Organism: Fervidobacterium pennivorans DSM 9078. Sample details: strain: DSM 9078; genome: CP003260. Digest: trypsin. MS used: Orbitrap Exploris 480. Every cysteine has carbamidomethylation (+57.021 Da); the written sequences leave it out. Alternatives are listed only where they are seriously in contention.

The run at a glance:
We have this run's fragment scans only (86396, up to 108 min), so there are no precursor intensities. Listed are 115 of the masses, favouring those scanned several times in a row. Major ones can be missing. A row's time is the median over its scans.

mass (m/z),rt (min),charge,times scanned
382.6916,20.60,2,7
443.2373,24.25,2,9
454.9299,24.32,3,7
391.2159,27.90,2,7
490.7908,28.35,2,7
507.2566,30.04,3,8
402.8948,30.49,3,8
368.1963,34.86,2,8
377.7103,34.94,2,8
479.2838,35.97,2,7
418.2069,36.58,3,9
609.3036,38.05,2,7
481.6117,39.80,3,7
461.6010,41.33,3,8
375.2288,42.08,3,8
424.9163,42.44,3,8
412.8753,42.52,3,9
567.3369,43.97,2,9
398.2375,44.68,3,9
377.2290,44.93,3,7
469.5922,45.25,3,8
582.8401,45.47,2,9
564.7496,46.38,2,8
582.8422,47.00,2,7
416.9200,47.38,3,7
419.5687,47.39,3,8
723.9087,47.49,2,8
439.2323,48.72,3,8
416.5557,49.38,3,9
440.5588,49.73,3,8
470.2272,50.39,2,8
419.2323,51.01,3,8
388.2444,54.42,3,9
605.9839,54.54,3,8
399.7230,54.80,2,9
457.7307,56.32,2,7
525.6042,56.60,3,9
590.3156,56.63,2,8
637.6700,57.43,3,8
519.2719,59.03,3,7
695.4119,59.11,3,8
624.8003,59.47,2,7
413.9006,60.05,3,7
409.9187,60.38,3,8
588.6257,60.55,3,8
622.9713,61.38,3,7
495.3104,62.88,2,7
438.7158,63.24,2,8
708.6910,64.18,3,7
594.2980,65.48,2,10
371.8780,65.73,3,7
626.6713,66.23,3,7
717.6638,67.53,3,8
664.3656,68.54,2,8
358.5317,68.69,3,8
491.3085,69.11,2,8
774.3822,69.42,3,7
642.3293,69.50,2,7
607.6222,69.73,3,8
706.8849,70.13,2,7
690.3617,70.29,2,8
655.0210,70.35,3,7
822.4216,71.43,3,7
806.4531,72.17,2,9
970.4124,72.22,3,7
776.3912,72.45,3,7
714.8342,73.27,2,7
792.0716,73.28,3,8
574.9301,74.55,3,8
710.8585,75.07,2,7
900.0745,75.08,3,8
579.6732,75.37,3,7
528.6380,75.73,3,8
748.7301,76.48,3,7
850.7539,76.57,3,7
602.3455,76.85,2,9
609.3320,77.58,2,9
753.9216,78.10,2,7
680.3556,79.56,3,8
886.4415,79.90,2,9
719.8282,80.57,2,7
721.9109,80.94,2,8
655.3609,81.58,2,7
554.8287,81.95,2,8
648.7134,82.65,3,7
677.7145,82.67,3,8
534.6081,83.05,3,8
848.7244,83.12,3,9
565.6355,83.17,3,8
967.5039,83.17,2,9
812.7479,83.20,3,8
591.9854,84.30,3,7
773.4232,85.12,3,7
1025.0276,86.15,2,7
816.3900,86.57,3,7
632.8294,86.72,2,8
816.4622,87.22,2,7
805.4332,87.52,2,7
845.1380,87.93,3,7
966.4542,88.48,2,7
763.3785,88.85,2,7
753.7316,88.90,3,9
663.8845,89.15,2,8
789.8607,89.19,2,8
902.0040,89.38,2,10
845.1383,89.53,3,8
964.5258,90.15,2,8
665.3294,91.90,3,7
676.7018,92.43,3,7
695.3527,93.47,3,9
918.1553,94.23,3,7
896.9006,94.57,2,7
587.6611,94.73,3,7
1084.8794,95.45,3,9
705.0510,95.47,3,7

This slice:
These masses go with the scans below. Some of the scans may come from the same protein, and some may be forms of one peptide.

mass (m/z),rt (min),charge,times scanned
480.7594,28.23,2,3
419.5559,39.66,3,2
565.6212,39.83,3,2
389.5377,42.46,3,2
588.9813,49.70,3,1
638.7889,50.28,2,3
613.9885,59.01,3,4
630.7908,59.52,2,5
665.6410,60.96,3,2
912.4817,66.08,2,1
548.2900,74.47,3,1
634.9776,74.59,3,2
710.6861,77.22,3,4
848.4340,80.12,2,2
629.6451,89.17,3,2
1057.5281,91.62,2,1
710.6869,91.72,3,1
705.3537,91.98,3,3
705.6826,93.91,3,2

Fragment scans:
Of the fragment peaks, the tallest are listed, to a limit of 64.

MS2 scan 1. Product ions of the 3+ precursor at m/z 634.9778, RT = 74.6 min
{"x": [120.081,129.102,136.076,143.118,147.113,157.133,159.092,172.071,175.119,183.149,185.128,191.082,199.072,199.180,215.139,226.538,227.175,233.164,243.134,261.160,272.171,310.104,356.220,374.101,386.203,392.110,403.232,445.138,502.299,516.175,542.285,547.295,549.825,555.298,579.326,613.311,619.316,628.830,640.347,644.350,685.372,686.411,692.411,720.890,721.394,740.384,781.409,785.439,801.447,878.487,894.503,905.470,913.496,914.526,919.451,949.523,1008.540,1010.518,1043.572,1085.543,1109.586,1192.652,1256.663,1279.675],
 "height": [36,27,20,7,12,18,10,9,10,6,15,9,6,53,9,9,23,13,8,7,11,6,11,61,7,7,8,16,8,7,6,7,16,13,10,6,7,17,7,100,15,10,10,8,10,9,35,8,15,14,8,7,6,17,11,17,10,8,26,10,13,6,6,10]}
Fragment annotation: 175.119 = y1, 272.171 = y2, 547.295 = y4, 644.350 = y5, 781.409 = y6, 894.503 = y7, 1008.540 = y8, 1109.586 = y9, 555.298 = y9²⁺, 1256.663 = y10, 628.830 = y10²⁺, 685.372 = y11²⁺, 720.890 = y12²⁺, 392.110 = b3, 374.101 = b3-H2O, 445.138 = b4-H2O, 516.175 = b5-H2O, 157.133 = AL-CO internal, 185.128 = AL internal, 233.164 = LF-CO internal, 261.160 = LF internal, 403.232 = AALF internal, 120.081 = imm(F), 721.394 = y12²⁺ isotope
ID: EDM(+15.99)AALFTNLHPFQPR (99%)
Protein: Probable glycine dehydrogenase (decarboxylating) subunit 2 (gcvPB, H9UCE6)

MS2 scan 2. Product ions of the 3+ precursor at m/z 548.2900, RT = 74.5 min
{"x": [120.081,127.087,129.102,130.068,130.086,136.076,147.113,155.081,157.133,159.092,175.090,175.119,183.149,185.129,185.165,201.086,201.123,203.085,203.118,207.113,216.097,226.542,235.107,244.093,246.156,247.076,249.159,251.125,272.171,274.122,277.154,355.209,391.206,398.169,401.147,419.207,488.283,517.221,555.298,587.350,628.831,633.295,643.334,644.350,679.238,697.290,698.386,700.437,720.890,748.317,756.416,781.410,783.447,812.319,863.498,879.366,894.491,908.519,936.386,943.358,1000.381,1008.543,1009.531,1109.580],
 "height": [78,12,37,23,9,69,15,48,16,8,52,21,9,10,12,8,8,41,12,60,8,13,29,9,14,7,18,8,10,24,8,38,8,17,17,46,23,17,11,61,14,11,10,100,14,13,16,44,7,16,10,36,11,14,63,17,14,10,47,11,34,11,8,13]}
Against scan 1, the neutral mass is about 260.06 Da lighter. The peaks in common include that scan's y5, y6, y7, y8, y9, y9²⁺, y10²⁺ and y12²⁺.
Fragment annotation: 175.119 = y1, 272.171 = y2, 644.350 = y5, 781.410 = y6, 391.206 = y6²⁺, 894.491 = y7, 1008.543 = y8, 1109.580 = y9, 555.298 = y9²⁺, 628.831 = y10²⁺, 720.890 = y12²⁺, 756.416 = y13²⁺, 203.085 = b2, 274.122 = b3, 175.090 = a2, 120.081 = imm(F)
ID: MAALFTNLHPFQPR (99%)
Protein: Probable glycine dehydrogenase (decarboxylating) subunit 2 (gcvPB, H9UCE6)

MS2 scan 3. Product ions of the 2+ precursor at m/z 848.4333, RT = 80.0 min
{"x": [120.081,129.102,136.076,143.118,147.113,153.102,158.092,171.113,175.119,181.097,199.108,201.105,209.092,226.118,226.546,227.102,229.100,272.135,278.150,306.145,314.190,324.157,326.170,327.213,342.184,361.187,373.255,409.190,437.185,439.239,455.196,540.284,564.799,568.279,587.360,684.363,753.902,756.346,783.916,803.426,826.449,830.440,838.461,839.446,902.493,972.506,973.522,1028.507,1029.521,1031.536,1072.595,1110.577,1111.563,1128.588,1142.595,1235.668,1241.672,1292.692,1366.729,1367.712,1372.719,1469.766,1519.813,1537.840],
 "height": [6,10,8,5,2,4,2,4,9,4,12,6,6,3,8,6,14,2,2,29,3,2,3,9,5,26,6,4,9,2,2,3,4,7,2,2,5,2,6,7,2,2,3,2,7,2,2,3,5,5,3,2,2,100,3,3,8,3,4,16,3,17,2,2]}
Fragment annotation: 175.119 = y1, 373.255 = y3, 803.426 = y7, 902.493 = y8, 1031.536 = y9, 1128.588 = y10, 564.799 = y10²⁺, 1241.672 = y11, 1372.719 = y12, 1469.766 = y13, 783.916 = y14²⁺, 227.102 = b2, 324.157 = b3, 455.196 = b4, 568.279 = b5, 158.092 = y1-NH3, 1110.577 = y10-H2O, 1111.563 = y10-NH3, 209.092 = b2-H2O, 306.145 = b3-H2O, 437.185 = b4-H2O, 199.108 = a2, 540.284 = a5, 201.105 = PM-CO internal, 229.100 = PM internal, 326.170 = PEV internal, 342.184 = PML internal, 439.239 = PPML internal
ID: EPPMLPEVSEVDVVR (99%)
Protein: Probable glycine dehydrogenase (decarboxylating) subunit 2 (gcvPB, H9UCE6)

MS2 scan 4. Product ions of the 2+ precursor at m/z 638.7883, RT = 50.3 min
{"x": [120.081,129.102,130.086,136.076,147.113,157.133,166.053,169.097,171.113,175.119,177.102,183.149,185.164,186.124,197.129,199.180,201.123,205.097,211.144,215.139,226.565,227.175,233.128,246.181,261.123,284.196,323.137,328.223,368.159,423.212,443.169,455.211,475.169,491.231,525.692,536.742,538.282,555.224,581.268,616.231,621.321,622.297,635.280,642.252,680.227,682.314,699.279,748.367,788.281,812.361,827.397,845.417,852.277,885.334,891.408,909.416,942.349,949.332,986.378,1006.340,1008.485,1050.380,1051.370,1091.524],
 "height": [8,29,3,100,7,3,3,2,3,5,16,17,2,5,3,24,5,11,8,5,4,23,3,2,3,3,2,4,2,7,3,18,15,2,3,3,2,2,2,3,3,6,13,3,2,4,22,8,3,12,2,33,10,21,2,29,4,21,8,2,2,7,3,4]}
Fragment annotation: 147.113 = y1, 555.224 = y4, 642.252 = y5, 699.279 = y6, 812.361 = y7, 909.416 = y8, 455.211 = y8²⁺, 536.742 = y9²⁺, 205.097 = b2, 368.159 = b3, 129.102 = y1-H2O, 130.086 = y1-NH3, 491.231 = y4-CH4SO, 635.280 = y6-CH4SO, 748.367 = y7-CH4SO, 845.417 = y8-CH4SO, 891.408 = y8-H2O, 423.212 = y8-CH4SO²⁺, 1008.485 = y9-CH4SO, 177.102 = a2, 171.113 = LG internal, 183.149 = PL-CO internal, 211.144 = PL internal, 233.128 = YP-CO internal, 261.123 = YP internal, 120.081 = imm(F), 136.076 = imm(Y)
ID: GFYPLGSCTM(+15.99)K (99%)
Protein: Probable glycine dehydrogenase (decarboxylating) subunit 2 (gcvPB, H9UCE6)

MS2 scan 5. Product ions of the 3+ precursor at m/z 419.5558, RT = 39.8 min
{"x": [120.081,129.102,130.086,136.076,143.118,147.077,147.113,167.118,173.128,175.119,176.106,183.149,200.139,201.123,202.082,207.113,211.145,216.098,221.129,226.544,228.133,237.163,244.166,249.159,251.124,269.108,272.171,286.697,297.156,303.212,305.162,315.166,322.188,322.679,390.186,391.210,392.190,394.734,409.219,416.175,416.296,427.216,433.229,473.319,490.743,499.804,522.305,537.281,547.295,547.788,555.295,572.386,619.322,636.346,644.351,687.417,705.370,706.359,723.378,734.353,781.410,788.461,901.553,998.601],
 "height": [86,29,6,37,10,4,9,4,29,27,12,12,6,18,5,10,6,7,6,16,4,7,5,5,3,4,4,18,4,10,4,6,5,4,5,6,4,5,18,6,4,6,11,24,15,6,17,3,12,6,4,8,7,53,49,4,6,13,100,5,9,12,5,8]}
Compared with scan 2, the neutral mass is about 386.20 Da lighter. Recurring here: that scan's y1, y2, y5, y6, y6²⁺ and y9²⁺.
Fragment annotation: 175.119 = y1, 272.171 = y2, 547.295 = y4, 644.351 = y5, 322.679 = y5²⁺, 781.410 = y6, 391.210 = y6²⁺, 555.295 = y9²⁺, 221.129 = a2, 120.081 = imm(F)
ID: FTNLHPFQPR (99%)
Protein: Probable glycine dehydrogenase (decarboxylating) subunit 2 (gcvPB, H9UCE6)

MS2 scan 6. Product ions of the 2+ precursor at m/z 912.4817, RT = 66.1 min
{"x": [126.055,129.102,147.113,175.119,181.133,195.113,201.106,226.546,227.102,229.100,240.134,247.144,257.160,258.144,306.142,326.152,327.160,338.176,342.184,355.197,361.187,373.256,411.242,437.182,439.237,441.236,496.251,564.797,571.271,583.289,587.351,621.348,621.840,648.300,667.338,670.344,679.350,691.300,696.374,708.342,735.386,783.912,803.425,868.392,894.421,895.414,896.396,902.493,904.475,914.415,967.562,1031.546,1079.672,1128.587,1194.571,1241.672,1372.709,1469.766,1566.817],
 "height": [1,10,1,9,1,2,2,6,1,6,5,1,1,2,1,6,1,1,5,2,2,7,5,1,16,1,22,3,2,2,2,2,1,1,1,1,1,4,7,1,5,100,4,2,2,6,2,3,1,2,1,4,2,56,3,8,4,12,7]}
Compared with scan 3, the neutral mass is about 128.10 Da heavier. Shared peaks include scan 3's y7, y8, y10, y10²⁺, y11, y12, y13 and y14²⁺. Shifted by that mass: scan 3's b2 to 355.197 (b3 here), b4 to 583.289 (b5 here), b5 to 696.374 (b6 here).
Fragment annotation: 175.119 = y1, 373.256 = y3, 587.351 = y5, 803.425 = y7, 902.493 = y8, 1128.587 = y10, 564.797 = y10²⁺, 1241.672 = y11, 1372.709 = y12, 1469.766 = y13, 735.386 = y13²⁺, 1566.817 = y14, 783.912 = y14²⁺, 258.144 = b2, 355.197 = b3, 583.289 = b5, 696.374 = b6, 257.160 = y2-NH3, 240.134 = b2-H2O, 679.350 = b6-NH3, 195.113 = PP internal, 201.106 = PM-CO internal, 227.102 = EP internal, 229.100 = PM internal, 326.152 = PPM internal, 342.184 = PML internal, 439.237 = PPML internal
ID: KEPPMLPEVSEVDVVR (99%)
Protein: Probable glycine dehydrogenase (decarboxylating) subunit 2 (gcvPB, H9UCE6)

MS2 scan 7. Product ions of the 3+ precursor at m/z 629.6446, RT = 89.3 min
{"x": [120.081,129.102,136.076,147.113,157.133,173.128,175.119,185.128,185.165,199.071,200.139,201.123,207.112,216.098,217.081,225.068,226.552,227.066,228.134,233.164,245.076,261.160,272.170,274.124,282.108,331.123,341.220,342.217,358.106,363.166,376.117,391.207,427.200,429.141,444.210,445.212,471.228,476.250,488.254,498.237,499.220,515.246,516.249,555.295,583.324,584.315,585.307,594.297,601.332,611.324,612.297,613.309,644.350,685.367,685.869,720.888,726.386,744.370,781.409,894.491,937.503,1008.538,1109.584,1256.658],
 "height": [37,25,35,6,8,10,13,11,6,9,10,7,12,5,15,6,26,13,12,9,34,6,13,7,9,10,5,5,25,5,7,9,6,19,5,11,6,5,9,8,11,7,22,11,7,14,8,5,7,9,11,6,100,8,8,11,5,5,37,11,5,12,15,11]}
Compared with scan 1, this peptide measures about 16.00 Da lighter. Shared peaks include scan 1's y6, y7, y8, y9, y9²⁺, y10, y11²⁺ and y12²⁺. Moved by the same mass: scan 1's b3 to 376.117.
Fragment annotation: 175.119 = y1, 272.170 = y2, 644.350 = y5, 781.409 = y6, 391.207 = y6²⁺, 894.491 = y7, 1008.538 = y8, 1109.584 = y9, 555.295 = y9²⁺, 1256.658 = y10, 685.367 = y11²⁺, 720.888 = y12²⁺, 245.076 = b2, 376.117 = b3, 227.066 = b2-H2O, 358.106 = b3-H2O, 429.141 = b4-H2O, 217.081 = a2, 157.133 = AL-CO internal, 185.128 = AL internal, 200.139 = NL-CO internal, 216.098 = TN internal, 228.134 = NL internal, 233.164 = LF-CO internal, 261.160 = LF internal, 274.124 = MAA internal, 363.166 = FTN internal, 476.250 = LFTN internal, 120.081 = imm(F), 685.869 = y11²⁺ isotope
ID: EDMAALFTNLHPFQPR (99%)
Protein: Probable glycine dehydrogenase (decarboxylating) subunit 2 (gcvPB, H9UCE6)

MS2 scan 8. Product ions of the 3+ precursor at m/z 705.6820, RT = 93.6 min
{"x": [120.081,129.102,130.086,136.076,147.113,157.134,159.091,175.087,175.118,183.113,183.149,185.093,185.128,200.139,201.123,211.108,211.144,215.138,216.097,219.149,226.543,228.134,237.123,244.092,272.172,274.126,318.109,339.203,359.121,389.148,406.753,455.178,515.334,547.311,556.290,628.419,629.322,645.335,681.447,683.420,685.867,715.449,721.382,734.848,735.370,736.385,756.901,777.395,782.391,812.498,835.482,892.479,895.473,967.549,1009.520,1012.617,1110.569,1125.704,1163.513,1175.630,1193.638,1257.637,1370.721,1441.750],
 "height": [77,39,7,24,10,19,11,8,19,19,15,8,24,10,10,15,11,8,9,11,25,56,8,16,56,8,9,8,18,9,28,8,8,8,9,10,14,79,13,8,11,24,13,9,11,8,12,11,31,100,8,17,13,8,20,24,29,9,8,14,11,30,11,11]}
Relative to scan 7, the neutral mass is about 228.11 Da heavier. The peaks in common include scan 7's y1 and y2. Shifted by that mass: scan 7's y6 to 1009.520 (y8 here).
Fragment annotation: 175.118 = y1, 272.172 = y2, 645.335 = y5, 782.391 = y6, 895.473 = y7, 1009.520 = y8, 1110.569 = y9, 1257.637 = y10, 629.322 = y10²⁺, 1370.721 = y11, 685.867 = y11²⁺, 1441.750 = y12, 721.382 = y12²⁺, 756.901 = y13²⁺, 228.134 = b2, 211.108 = b2-NH3, 455.178 = b4-NH3, 200.139 = a2, 157.134 = AL-CO internal, 185.128 = AL internal, 216.097 = TN internal, 244.092 = NE internal, 318.109 = DMA internal, 359.121 = NED internal, 389.148 = DMAA internal, 120.081 = imm(F)
ID: INEDMAALFTNLHPFQ(+0.98)PR (95%)
Protein: Probable glycine dehydrogenase (decarboxylating) subunit 2 (gcvPB, H9UCE6)

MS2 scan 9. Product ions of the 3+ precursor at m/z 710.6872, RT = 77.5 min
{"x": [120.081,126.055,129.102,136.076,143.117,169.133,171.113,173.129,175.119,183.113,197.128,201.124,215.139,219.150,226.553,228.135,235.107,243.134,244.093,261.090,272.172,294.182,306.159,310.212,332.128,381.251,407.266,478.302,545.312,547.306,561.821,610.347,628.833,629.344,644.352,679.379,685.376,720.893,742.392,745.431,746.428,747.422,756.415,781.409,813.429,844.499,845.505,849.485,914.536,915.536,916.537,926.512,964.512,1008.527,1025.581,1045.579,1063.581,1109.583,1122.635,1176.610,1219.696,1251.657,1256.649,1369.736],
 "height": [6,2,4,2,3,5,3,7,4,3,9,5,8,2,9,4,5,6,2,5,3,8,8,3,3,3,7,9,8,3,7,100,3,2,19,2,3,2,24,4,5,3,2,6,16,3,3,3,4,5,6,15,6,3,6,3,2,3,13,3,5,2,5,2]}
Against scan 1, this peptide measures about 227.13 Da heavier. The peaks in common include scan 1's y5, y6, y8, y9, y10, y10²⁺, y11²⁺ and y12²⁺.
Fragment annotation: 175.119 = y1, 272.172 = y2, 547.306 = y4, 644.352 = y5, 781.409 = y6, 1008.527 = y8, 1109.583 = y9, 1256.649 = y10, 628.833 = y10²⁺, 1369.736 = y11, 685.376 = y11²⁺, 720.893 = y12²⁺, 756.415 = y13²⁺, 228.135 = b2, 120.081 = imm(F)
ID: INEDM(+15.99)AALFTNLHPFQPR (99%)
Protein: Probable glycine dehydrogenase (decarboxylating) subunit 2 (gcvPB, H9UCE6)
Looks chimeric with: VASTVDGLTGLFNK (2+), giving 171.113 = b2, 679.379 = y6, 849.485 = y8, 964.512 = y9, 1063.581 = y10, 1251.657 = y12

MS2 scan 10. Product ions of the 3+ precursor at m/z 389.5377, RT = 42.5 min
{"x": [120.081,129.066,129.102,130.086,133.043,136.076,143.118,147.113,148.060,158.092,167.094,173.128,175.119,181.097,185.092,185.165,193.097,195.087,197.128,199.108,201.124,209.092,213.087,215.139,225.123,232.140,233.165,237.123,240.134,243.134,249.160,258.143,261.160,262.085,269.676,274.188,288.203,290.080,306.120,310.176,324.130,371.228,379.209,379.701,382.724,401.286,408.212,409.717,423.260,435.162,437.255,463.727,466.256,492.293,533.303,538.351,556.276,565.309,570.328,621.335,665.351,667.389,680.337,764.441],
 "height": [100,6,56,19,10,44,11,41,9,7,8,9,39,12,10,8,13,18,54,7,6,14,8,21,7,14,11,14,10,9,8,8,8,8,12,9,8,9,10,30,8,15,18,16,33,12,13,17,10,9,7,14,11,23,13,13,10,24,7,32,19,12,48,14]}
Fragment annotation: 175.119 = y1, 288.203 = y2, 401.286 = y3, 538.351 = y4, 269.676 = y4²⁺, 667.389 = y5, 764.441 = y6, 382.724 = y6²⁺, 290.080 = b2, 158.092 = y1-NH3, 261.160 = y4-NH3²⁺, 133.043 = a1, 262.085 = a2
ID: CEIPEHLLR (99%)
Protein: Probable glycine dehydrogenase (decarboxylating) subunit 2 (gcvPB, H9UCE6)

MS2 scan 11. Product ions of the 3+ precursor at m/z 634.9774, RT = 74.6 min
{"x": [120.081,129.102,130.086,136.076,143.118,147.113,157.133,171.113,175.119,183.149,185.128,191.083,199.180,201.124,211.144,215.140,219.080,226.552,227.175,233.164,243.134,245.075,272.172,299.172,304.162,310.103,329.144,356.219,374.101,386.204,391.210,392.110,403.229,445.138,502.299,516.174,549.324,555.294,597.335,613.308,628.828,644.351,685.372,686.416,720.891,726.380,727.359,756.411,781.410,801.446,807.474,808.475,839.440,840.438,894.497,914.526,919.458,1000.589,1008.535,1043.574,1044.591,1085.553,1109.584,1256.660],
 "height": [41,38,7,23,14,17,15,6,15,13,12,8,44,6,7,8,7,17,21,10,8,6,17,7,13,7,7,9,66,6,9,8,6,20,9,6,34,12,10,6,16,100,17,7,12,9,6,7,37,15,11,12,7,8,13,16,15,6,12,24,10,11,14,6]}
The same precursor as scan 1 and at about the same time. The peaks in common include that scan's y7, y8, y9, y9²⁺, y10, y10²⁺, y11²⁺ and y12²⁺.
Fragment annotation: 175.119 = y1, 272.172 = y2, 644.351 = y5, 781.410 = y6, 391.210 = y6²⁺, 894.497 = y7, 1008.535 = y8, 1109.584 = y9, 555.294 = y9²⁺, 1256.660 = y10, 628.828 = y10²⁺, 685.372 = y11²⁺, 720.891 = y12²⁺, 756.411 = y13²⁺, 245.075 = b2, 392.110 = b3, 374.101 = b3-H2O, 445.138 = b4-H2O, 516.174 = b5-H2O, 157.133 = AL-CO internal, 185.128 = AL internal, 191.083 = M(+15.99)A-CO internal, 219.080 = M(+15.99)A internal, 120.081 = imm(F)
ID: EDM(+15.99)AALFTNLHPFQPR (99%)
Protein: Probable glycine dehydrogenase (decarboxylating) subunit 2 (gcvPB, H9UCE6)

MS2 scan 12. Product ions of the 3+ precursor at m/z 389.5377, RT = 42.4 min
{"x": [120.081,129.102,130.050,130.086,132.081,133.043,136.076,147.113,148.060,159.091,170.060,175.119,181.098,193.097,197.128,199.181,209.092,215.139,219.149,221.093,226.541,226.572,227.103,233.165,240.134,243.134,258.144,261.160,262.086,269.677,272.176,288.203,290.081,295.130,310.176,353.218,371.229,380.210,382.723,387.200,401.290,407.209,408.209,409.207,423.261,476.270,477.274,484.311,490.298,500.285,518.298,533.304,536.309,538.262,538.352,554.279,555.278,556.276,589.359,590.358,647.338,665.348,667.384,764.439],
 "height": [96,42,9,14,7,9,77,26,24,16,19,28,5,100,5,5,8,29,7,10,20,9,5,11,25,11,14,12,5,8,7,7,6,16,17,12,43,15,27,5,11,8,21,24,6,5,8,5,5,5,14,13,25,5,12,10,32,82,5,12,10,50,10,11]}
Same precursor as scan 10 and at about the same time. Shared peaks include scan 10's y1, y2, y3, y4, y4²⁺, y5, y6 and y6²⁺.
Fragment annotation: 175.119 = y1, 288.203 = y2, 401.290 = y3, 538.352 = y4, 269.677 = y4²⁺, 667.384 = y5, 764.439 = y6, 382.723 = y6²⁺, 290.081 = b2, 261.160 = y4-NH3²⁺, 133.043 = a1, 262.086 = a2
ID: CEIPEHLLR (90%)
Protein: Probable glycine dehydrogenase (decarboxylating) subunit 2 (gcvPB, H9UCE6)

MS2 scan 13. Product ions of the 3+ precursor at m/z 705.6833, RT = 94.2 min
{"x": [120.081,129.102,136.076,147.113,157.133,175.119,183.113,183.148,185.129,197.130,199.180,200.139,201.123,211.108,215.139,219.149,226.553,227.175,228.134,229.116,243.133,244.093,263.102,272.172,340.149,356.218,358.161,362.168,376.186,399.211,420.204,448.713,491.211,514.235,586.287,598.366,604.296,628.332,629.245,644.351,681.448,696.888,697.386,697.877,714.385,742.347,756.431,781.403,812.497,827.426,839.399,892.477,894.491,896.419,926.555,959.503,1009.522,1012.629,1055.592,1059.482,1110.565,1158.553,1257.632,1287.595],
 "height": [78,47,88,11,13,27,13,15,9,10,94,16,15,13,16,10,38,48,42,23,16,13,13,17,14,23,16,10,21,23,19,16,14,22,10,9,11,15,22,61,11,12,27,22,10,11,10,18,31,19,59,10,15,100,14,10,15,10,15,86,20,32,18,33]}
Same precursor as scan 8. A modification may sit on another residue here, which would move the fragments between the two sites. The peaks in common include scan 8's b2, y1, y2, y8, y9 and y10.
Fragment annotation: 175.119 = y1, 272.172 = y2, 644.351 = y5, 781.403 = y6, 894.491 = y7, 1009.522 = y8, 1110.565 = y9, 1257.632 = y10, 228.134 = b2, 211.108 = b2-NH3, 340.149 = b3-NH3, 200.139 = a2, 120.081 = imm(F)
ID: INEDMAALFTN(+0.98)LHPFQPR (99%)
Protein: Probable glycine dehydrogenase (decarboxylating) subunit 2 (gcvPB, H9UCE6)

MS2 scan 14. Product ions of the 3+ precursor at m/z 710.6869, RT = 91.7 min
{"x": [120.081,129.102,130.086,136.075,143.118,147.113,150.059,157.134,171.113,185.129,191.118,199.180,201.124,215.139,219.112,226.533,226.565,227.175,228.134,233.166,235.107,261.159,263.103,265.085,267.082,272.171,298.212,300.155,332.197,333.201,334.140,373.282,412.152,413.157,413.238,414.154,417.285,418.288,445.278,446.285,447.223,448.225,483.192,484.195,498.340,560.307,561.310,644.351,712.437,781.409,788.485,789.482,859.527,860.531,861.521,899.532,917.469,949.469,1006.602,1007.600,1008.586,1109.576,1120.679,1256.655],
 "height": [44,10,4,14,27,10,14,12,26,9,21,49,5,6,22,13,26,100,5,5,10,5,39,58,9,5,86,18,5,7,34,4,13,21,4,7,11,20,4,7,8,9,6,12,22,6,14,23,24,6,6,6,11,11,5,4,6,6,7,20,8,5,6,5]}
Same precursor as scan 9, but 14 min later. Recurring here: scan 9's b2, y2, y5, y6, y9 and y10.
Fragment annotation: 272.171 = y2, 644.351 = y5, 781.409 = y6, 1109.576 = y9, 1256.655 = y10, 228.134 = b2, 120.081 = imm(F)
ID: INEDM(+15.99)AALFTNLHPFQPR (90%)
Protein: Probable glycine dehydrogenase (decarboxylating) subunit 2 (gcvPB, H9UCE6)
Looks chimeric with: GIELFATNSILIK (2+), giving 147.113 = y1, 171.113 = b2, 300.155 = b3, 373.282 = y3, 413.238 = b4, 560.307 = b5, 788.485 = y7, 859.527 = y8

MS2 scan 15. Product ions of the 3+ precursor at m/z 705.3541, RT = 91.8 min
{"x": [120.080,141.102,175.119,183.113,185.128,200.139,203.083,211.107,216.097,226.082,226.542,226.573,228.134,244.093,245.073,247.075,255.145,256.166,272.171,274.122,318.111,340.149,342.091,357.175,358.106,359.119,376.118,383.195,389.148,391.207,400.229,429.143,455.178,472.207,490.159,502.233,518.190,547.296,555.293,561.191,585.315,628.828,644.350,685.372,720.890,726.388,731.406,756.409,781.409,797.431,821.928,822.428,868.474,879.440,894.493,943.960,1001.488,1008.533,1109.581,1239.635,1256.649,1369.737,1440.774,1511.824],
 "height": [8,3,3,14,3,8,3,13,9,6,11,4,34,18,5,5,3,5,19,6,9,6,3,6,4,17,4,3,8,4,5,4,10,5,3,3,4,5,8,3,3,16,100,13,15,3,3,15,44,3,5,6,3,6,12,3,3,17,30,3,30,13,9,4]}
Relative to scan 8, this peptide measures about 0.98 Da lighter. The peaks in common include scan 8's b2, y1 and y2. Moved by the same mass: that scan's y5 to 644.350, y6 to 781.409, y7 to 894.493, y8 to 1008.533, y9 to 1109.581.
Fragment annotation: 175.119 = y1, 272.171 = y2, 400.229 = y3, 547.296 = y4, 644.350 = y5, 781.409 = y6, 391.207 = y6²⁺, 894.493 = y7, 1008.533 = y8, 1109.581 = y9, 555.293 = y9²⁺, 1256.649 = y10, 628.828 = y10²⁺, 1369.737 = y11, 685.372 = y11²⁺, 1440.774 = y12, 720.890 = y12²⁺, 1511.824 = y13, 756.409 = y13²⁺, 821.928 = y14²⁺, 879.440 = y15²⁺, 943.960 = y16²⁺, 228.134 = b2, 357.175 = b3, 472.207 = b4, 255.145 = y2-NH3, 1239.635 = y10-NH3, 211.107 = b2-NH3, 340.149 = b3-NH3, 455.178 = b4-NH3, 200.139 = a2, 185.128 = AL internal, 203.083 = MA internal, 216.097 = TN internal, 226.082 = NE-H2O internal, 244.093 = NE internal, 247.075 = DM internal, 256.166 = AAL internal, 274.122 = MAA internal, 318.111 = DMA internal, 358.106 = EDM-H2O internal, 359.119 = NED internal, 376.118 = EDM internal, 389.148 = DMAA internal, 490.159 = NEDM internal, 120.080 = imm(F), 822.428 = y14²⁺ isotope
ID: INEDMAALFTNLHPFQPR (99%)
Protein: Probable glycine dehydrogenase (decarboxylating) subunit 2 (gcvPB, H9UCE6)

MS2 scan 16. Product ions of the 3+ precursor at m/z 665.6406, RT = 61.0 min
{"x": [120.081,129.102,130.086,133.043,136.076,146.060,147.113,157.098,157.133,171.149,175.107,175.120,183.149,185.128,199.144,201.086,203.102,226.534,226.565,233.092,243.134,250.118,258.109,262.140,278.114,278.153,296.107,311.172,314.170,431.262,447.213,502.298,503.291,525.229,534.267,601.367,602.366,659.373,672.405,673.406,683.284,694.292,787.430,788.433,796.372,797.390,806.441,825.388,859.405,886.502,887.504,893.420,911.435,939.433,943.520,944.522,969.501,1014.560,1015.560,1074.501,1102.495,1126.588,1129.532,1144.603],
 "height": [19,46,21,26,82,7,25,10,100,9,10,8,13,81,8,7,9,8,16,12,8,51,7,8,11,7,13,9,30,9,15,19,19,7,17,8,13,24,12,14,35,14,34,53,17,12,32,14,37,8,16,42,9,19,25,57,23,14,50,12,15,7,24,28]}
Fragment annotation: 147.113 = y1, 278.153 = y2, 683.284 = y6, 796.372 = y7, 893.420 = y8, 447.213 = y8²⁺, 859.405 = y15²⁺, 278.114 = b2, 939.433 = b8, 1102.495 = b9, 129.102 = y1-H2O, 130.086 = y1-NH3, 250.118 = a2, 911.435 = a8, 1074.501 = a9, 120.081 = imm(F), 133.043 = imm(C(cam)), 136.076 = imm(Y)
ID: NYSVDRGFYPLGSCTMK (90%)
Protein: Probable glycine dehydrogenase (decarboxylating) subunit 2 (gcvPB, H9UCE6)
Looks chimeric with: ALEAGVDAVANAVK (2+), giving 185.128 = b2, 314.170 = b3, 431.262 = y4, 502.298 = y5, 601.367 = y6, 672.405 = y7, 787.430 = y8, 886.502 = y9, 943.520 = y10, 1014.560 = y11

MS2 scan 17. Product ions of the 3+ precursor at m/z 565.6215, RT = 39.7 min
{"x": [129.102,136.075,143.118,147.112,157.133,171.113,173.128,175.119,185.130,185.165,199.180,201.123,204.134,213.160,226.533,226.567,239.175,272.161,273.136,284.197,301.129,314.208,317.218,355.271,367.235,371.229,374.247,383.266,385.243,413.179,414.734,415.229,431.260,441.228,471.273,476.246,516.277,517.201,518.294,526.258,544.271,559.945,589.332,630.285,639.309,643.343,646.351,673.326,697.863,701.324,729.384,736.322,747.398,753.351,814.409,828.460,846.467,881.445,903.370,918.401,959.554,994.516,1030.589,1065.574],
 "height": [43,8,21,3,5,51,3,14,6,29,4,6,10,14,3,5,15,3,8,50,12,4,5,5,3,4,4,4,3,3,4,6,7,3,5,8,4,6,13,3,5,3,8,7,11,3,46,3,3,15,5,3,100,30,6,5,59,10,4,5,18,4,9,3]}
Fragment annotation: 175.119 = y1, 476.246 = y4, 639.309 = y5, 753.351 = y6, 881.445 = y7, 441.228 = y7²⁺, 1065.574 = y9, 697.863 = y12²⁺, 301.129 = b2, 517.201 = b4, 630.285 = b5, 701.324 = b6, 814.409 = b7, 736.322 = y6-NH3, 273.136 = a2, 673.326 = a6, 559.945 = p-NH3³⁺, 136.075 = imm(Y)
ID: HYTDLALKNYSVDR (99%)
Protein: Probable glycine dehydrogenase (decarboxylating) subunit 2 (gcvPB, H9UCE6)

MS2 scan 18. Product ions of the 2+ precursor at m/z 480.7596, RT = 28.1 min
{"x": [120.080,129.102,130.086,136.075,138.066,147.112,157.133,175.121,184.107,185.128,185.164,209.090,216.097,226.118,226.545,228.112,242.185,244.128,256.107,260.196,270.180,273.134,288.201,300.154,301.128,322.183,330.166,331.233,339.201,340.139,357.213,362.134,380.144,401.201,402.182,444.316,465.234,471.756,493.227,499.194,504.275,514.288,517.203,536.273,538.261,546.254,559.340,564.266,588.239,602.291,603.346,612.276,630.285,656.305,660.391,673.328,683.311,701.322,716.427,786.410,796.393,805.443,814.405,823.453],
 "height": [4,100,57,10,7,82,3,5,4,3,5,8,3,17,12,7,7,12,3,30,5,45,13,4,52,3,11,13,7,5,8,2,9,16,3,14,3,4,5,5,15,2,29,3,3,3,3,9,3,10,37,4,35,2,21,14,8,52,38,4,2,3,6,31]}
Relative to scan 17, the neutral mass is about 734.34 Da lighter. Shared peaks include scan 17's b2, b4, b5, b6 and b7. Shifted by that mass: that scan's y7 to 147.112 (y1 here), y9 to 331.233 (y3 here).
Fragment annotation: 147.112 = y1, 260.196 = y2, 331.233 = y3, 444.316 = y4, 559.340 = y5, 660.391 = y6, 823.453 = y7, 301.128 = b2, 517.203 = b4, 630.285 = b5, 701.322 = b6, 814.405 = b7, 129.102 = y1-H2O, 130.086 = y1-NH3, 242.185 = y2-H2O, 322.183 = y6-NH3²⁺, 805.443 = y7-H2O, 499.194 = b4-H2O, 612.276 = b5-H2O, 683.311 = b6-H2O, 796.393 = b7-H2O, 273.134 = a2, 602.291 = a5, 673.328 = a6, 786.410 = a7, 471.756 = p-H2O²⁺, 157.133 = LA-CO internal, 185.128 = LA internal, 300.154 = DLA internal, 330.166 = TDL internal, 362.134 = YTD-H2O internal, 380.144 = YTD internal, 401.201 = TDLA internal, 493.227 = YTDL internal, 136.075 = imm(Y)
ID: HYTDLALK (99%)
Protein: Probable glycine dehydrogenase (decarboxylating) subunit 2 (gcvPB, H9UCE6)

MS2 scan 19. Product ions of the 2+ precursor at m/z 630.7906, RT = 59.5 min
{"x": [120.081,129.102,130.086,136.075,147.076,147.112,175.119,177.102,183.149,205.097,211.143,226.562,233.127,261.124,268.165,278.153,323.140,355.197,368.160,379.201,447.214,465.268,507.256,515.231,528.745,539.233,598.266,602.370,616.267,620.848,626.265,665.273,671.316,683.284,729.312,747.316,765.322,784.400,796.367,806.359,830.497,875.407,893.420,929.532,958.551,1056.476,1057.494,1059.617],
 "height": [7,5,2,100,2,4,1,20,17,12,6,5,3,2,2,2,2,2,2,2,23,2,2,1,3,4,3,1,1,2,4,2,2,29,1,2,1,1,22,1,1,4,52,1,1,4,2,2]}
Against scan 4, the neutral mass is about 16.00 Da lighter. Shared peaks include that scan's b2, b3 and y1. Shifted by that mass: that scan's y4 to 539.233, y5 to 626.265, y6 to 683.284, y7 to 796.367, y8 to 893.420.
Fragment annotation: 147.112 = y1, 278.153 = y2, 379.201 = y3, 539.233 = y4, 626.265 = y5, 683.284 = y6, 796.367 = y7, 893.420 = y8, 447.214 = y8²⁺, 1056.476 = y9, 528.745 = y9²⁺, 205.097 = b2, 368.160 = b3, 129.102 = y1-H2O, 130.086 = y1-NH3, 261.124 = y2-NH3, 665.273 = y6-H2O, 875.407 = y8-H2O, 177.102 = a2, 183.149 = PL-CO internal, 211.143 = PL internal, 268.165 = PLG internal, 355.197 = PLGS internal, 515.231 = PLGSC internal, 120.081 = imm(F), 136.075 = imm(Y)
ID: GFYPLGSCTMK (99%)
Protein: Probable glycine dehydrogenase (decarboxylating) subunit 2 (gcvPB, H9UCE6)

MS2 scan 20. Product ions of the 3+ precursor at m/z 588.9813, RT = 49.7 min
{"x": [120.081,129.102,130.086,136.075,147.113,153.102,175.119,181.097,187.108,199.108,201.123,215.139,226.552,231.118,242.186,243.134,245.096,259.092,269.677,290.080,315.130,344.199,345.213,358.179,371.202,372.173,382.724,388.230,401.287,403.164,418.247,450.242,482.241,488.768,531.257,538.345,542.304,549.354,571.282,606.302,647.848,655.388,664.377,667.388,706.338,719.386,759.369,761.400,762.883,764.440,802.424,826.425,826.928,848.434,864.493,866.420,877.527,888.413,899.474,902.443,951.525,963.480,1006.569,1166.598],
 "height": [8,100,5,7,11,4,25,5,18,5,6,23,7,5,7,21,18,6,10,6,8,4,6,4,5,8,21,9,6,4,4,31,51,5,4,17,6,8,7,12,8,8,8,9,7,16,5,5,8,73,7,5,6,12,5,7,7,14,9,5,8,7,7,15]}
Relative to scan 10, this peptide measures about 598.33 Da heavier. Recurring here: that scan's y1, y3, y4, y4²⁺, y5, y6 and y6²⁺. Moved by the same mass: scan 10's b2 to 888.413 (b7 here).
Fragment annotation: 175.119 = y1, 401.287 = y3, 538.345 = y4, 269.677 = y4²⁺, 667.388 = y5, 764.440 = y6, 382.724 = y6²⁺, 877.527 = y7, 1006.569 = y8, 1166.598 = y9, 647.848 = y10²⁺, 826.425 = y13²⁺, 243.134 = b2, 372.173 = b3, 759.369 = b6, 888.413 = b7, 215.139 = a2, 403.164 = CEI internal, 531.257 = KCEI internal, 826.928 = y13²⁺ isotope
ID: IEEVKCEIPEHLLR (99%)
Protein: Probable glycine dehydrogenase (decarboxylating) subunit 2 (gcvPB, H9UCE6)

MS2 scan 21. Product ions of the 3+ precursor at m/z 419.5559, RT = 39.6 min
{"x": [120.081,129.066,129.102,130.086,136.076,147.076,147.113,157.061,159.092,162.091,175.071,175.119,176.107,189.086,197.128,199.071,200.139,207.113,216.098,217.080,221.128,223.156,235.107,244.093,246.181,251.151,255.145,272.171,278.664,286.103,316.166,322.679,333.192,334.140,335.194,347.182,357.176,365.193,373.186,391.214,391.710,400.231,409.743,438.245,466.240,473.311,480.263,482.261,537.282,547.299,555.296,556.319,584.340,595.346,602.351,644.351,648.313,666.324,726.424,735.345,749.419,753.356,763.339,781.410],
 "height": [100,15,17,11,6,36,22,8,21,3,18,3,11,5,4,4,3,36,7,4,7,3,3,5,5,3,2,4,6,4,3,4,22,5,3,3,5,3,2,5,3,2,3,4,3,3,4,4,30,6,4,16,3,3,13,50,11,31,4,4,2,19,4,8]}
The same precursor as scan 5 and at about the same time. Recurring here: that scan's y1, y2, y4, y5, y5²⁺, y6 and y9²⁺.
Fragment annotation: 175.119 = y1, 272.171 = y2, 400.231 = y3, 547.299 = y4, 644.351 = y5, 322.679 = y5²⁺, 781.410 = y6, 555.296 = y9²⁺, 255.145 = y2-NH3, 221.128 = a2, 365.193 = NLH internal, 373.186 = PFQ internal, 466.240 = TNLH internal, 120.081 = imm(F)
ID: FTNLHPFQPR (99%)
Protein: Probable glycine dehydrogenase (decarboxylating) subunit 2 (gcvPB, H9UCE6)

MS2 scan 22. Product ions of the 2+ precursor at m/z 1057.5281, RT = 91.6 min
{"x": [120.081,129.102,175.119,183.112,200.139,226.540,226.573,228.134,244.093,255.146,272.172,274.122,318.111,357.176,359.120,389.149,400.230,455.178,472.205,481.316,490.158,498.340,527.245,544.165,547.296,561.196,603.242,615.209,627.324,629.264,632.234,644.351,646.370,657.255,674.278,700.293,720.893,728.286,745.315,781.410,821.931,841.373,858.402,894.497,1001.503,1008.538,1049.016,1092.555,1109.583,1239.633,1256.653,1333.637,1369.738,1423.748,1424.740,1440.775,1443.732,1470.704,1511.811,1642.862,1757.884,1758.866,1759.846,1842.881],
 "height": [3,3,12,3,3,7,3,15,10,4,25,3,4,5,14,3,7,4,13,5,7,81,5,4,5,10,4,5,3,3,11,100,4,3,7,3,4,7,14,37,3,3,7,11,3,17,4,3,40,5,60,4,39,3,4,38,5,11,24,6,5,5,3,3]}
The same neutral mass as scan 15, in a different charge state and at about the same time. Shared peaks include scan 15's y8, y9, y10, y11, y12, y12²⁺, y13 and y14²⁺.
Fragment annotation: 175.119 = y1, 272.172 = y2, 400.230 = y3, 547.296 = y4, 644.351 = y5, 781.410 = y6, 894.497 = y7, 1008.538 = y8, 1109.583 = y9, 1256.653 = y10, 1369.738 = y11, 1440.775 = y12, 720.893 = y12²⁺, 1511.811 = y13, 1642.862 = y14, 821.931 = y14²⁺, 1757.884 = y15, 228.134 = b2, 357.176 = b3, 472.205 = b4, 603.242 = b5, 674.278 = b6, 745.315 = b7, 858.402 = b8, 1333.637 = b12, 1470.704 = b13, 1842.881 = b16, 255.146 = y2-NH3, 627.324 = y5-NH3, 1092.555 = y9-NH3, 1239.633 = y10-NH3, 1423.748 = y12-NH3, 455.178 = b4-NH3, 657.255 = b6-NH3, 728.286 = b7-NH3, 841.373 = b8-NH3, 200.139 = a2, 1049.016 = p-NH3²⁺, 244.093 = NE internal, 274.122 = MAA internal, 318.111 = DMA internal, 359.120 = NED internal, 389.149 = DMAA internal, 490.158 = NEDM internal, 120.081 = imm(F), 1424.740 = y12-NH3 isotope
ID: INEDMAALFTNLHPFQPR (99%)
Protein: Probable glycine dehydrogenase (decarboxylating) subunit 2 (gcvPB, H9UCE6)

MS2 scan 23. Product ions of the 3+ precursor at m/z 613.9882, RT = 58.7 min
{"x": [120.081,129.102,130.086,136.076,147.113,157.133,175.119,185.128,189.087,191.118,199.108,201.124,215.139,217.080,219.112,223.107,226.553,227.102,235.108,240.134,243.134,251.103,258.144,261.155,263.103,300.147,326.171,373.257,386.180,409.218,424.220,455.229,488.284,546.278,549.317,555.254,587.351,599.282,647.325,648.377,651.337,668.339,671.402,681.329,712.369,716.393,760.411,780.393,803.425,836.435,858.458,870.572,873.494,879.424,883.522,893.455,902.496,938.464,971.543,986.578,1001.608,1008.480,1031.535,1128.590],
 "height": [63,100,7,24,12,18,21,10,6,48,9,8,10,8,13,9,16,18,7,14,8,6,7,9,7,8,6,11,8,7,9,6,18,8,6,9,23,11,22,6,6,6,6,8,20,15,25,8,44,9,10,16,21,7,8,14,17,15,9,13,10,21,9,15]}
Relative to scan 6, the neutral mass is about 15.99 Da heavier. The peaks in common include scan 6's b2, y1, y3, y5, y7, y8 and y10. Moved by the same mass: scan 6's b5 to 599.282, b6 to 712.369.
Fragment annotation: 175.119 = y1, 373.257 = y3, 488.284 = y4, 587.351 = y5, 716.393 = y6, 803.425 = y7, 902.496 = y8, 1031.535 = y9, 1128.590 = y10, 258.144 = b2, 599.282 = b5, 300.147 = b5²⁺, 712.369 = b6, 938.464 = b8, 240.134 = b2-H2O, 326.171 = PEV internal, 455.229 = PPM(+15.99)L internal, 681.329 = PPM(+15.99)LPE internal
ID: KEPPM(+15.99)LPEVSEVDVVR (99%)
Protein: Probable glycine dehydrogenase (decarboxylating) subunit 2 (gcvPB, H9UCE6)

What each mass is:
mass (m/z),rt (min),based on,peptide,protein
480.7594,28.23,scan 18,HYTDLALK,gcvPB
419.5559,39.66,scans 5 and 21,FTNLHPFQPR,gcvPB
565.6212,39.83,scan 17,HYTDLALKNYSVDR,gcvPB
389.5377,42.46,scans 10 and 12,CEIPEHLLR,gcvPB
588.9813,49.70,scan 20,IEEVKCEIPEHLLR,gcvPB
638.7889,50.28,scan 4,GFYPLGSCTM(+15.99)K,gcvPB
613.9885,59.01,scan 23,KEPPM(+15.99)LPEVSEVDVVR,gcvPB
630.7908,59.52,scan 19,GFYPLGSCTMK,gcvPB
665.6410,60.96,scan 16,NYSVDRGFYPLGSCTMK,gcvPB
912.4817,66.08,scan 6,KEPPMLPEVSEVDVVR,gcvPB
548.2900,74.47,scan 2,MAALFTNLHPFQPR,gcvPB
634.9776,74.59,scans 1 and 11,EDM(+15.99)AALFTNLHPFQPR,gcvPB
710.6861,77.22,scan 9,INEDM(+15.99)AALFTNLHPFQPR,gcvPB
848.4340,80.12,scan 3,EPPMLPEVSEVDVVR,gcvPB
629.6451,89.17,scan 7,EDMAALFTNLHPFQPR,gcvPB
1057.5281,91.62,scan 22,INEDMAALFTNLHPFQPR,gcvPB
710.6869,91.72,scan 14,INEDM(+15.99)AALFTNLHPFQPR,gcvPB
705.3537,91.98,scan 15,INEDMAALFTNLHPFQPR,gcvPB
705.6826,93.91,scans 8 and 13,INEDMAALFTN(+0.98)LHPFQPR,gcvPB

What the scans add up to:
- Scans 1, 2, 3, 4, 5, 6, 7, 8, 9, 10, 11, 12, 13, 14, 15, 16, 17, 18, 19, 20, 21, 22 and 23: 12 peptides of Probable glycine dehydrogenase (decarboxylating) subunit 2 (gcvPB, H9UCE6). These scans cover residues 21-75 and 80-97 of its 477 residues.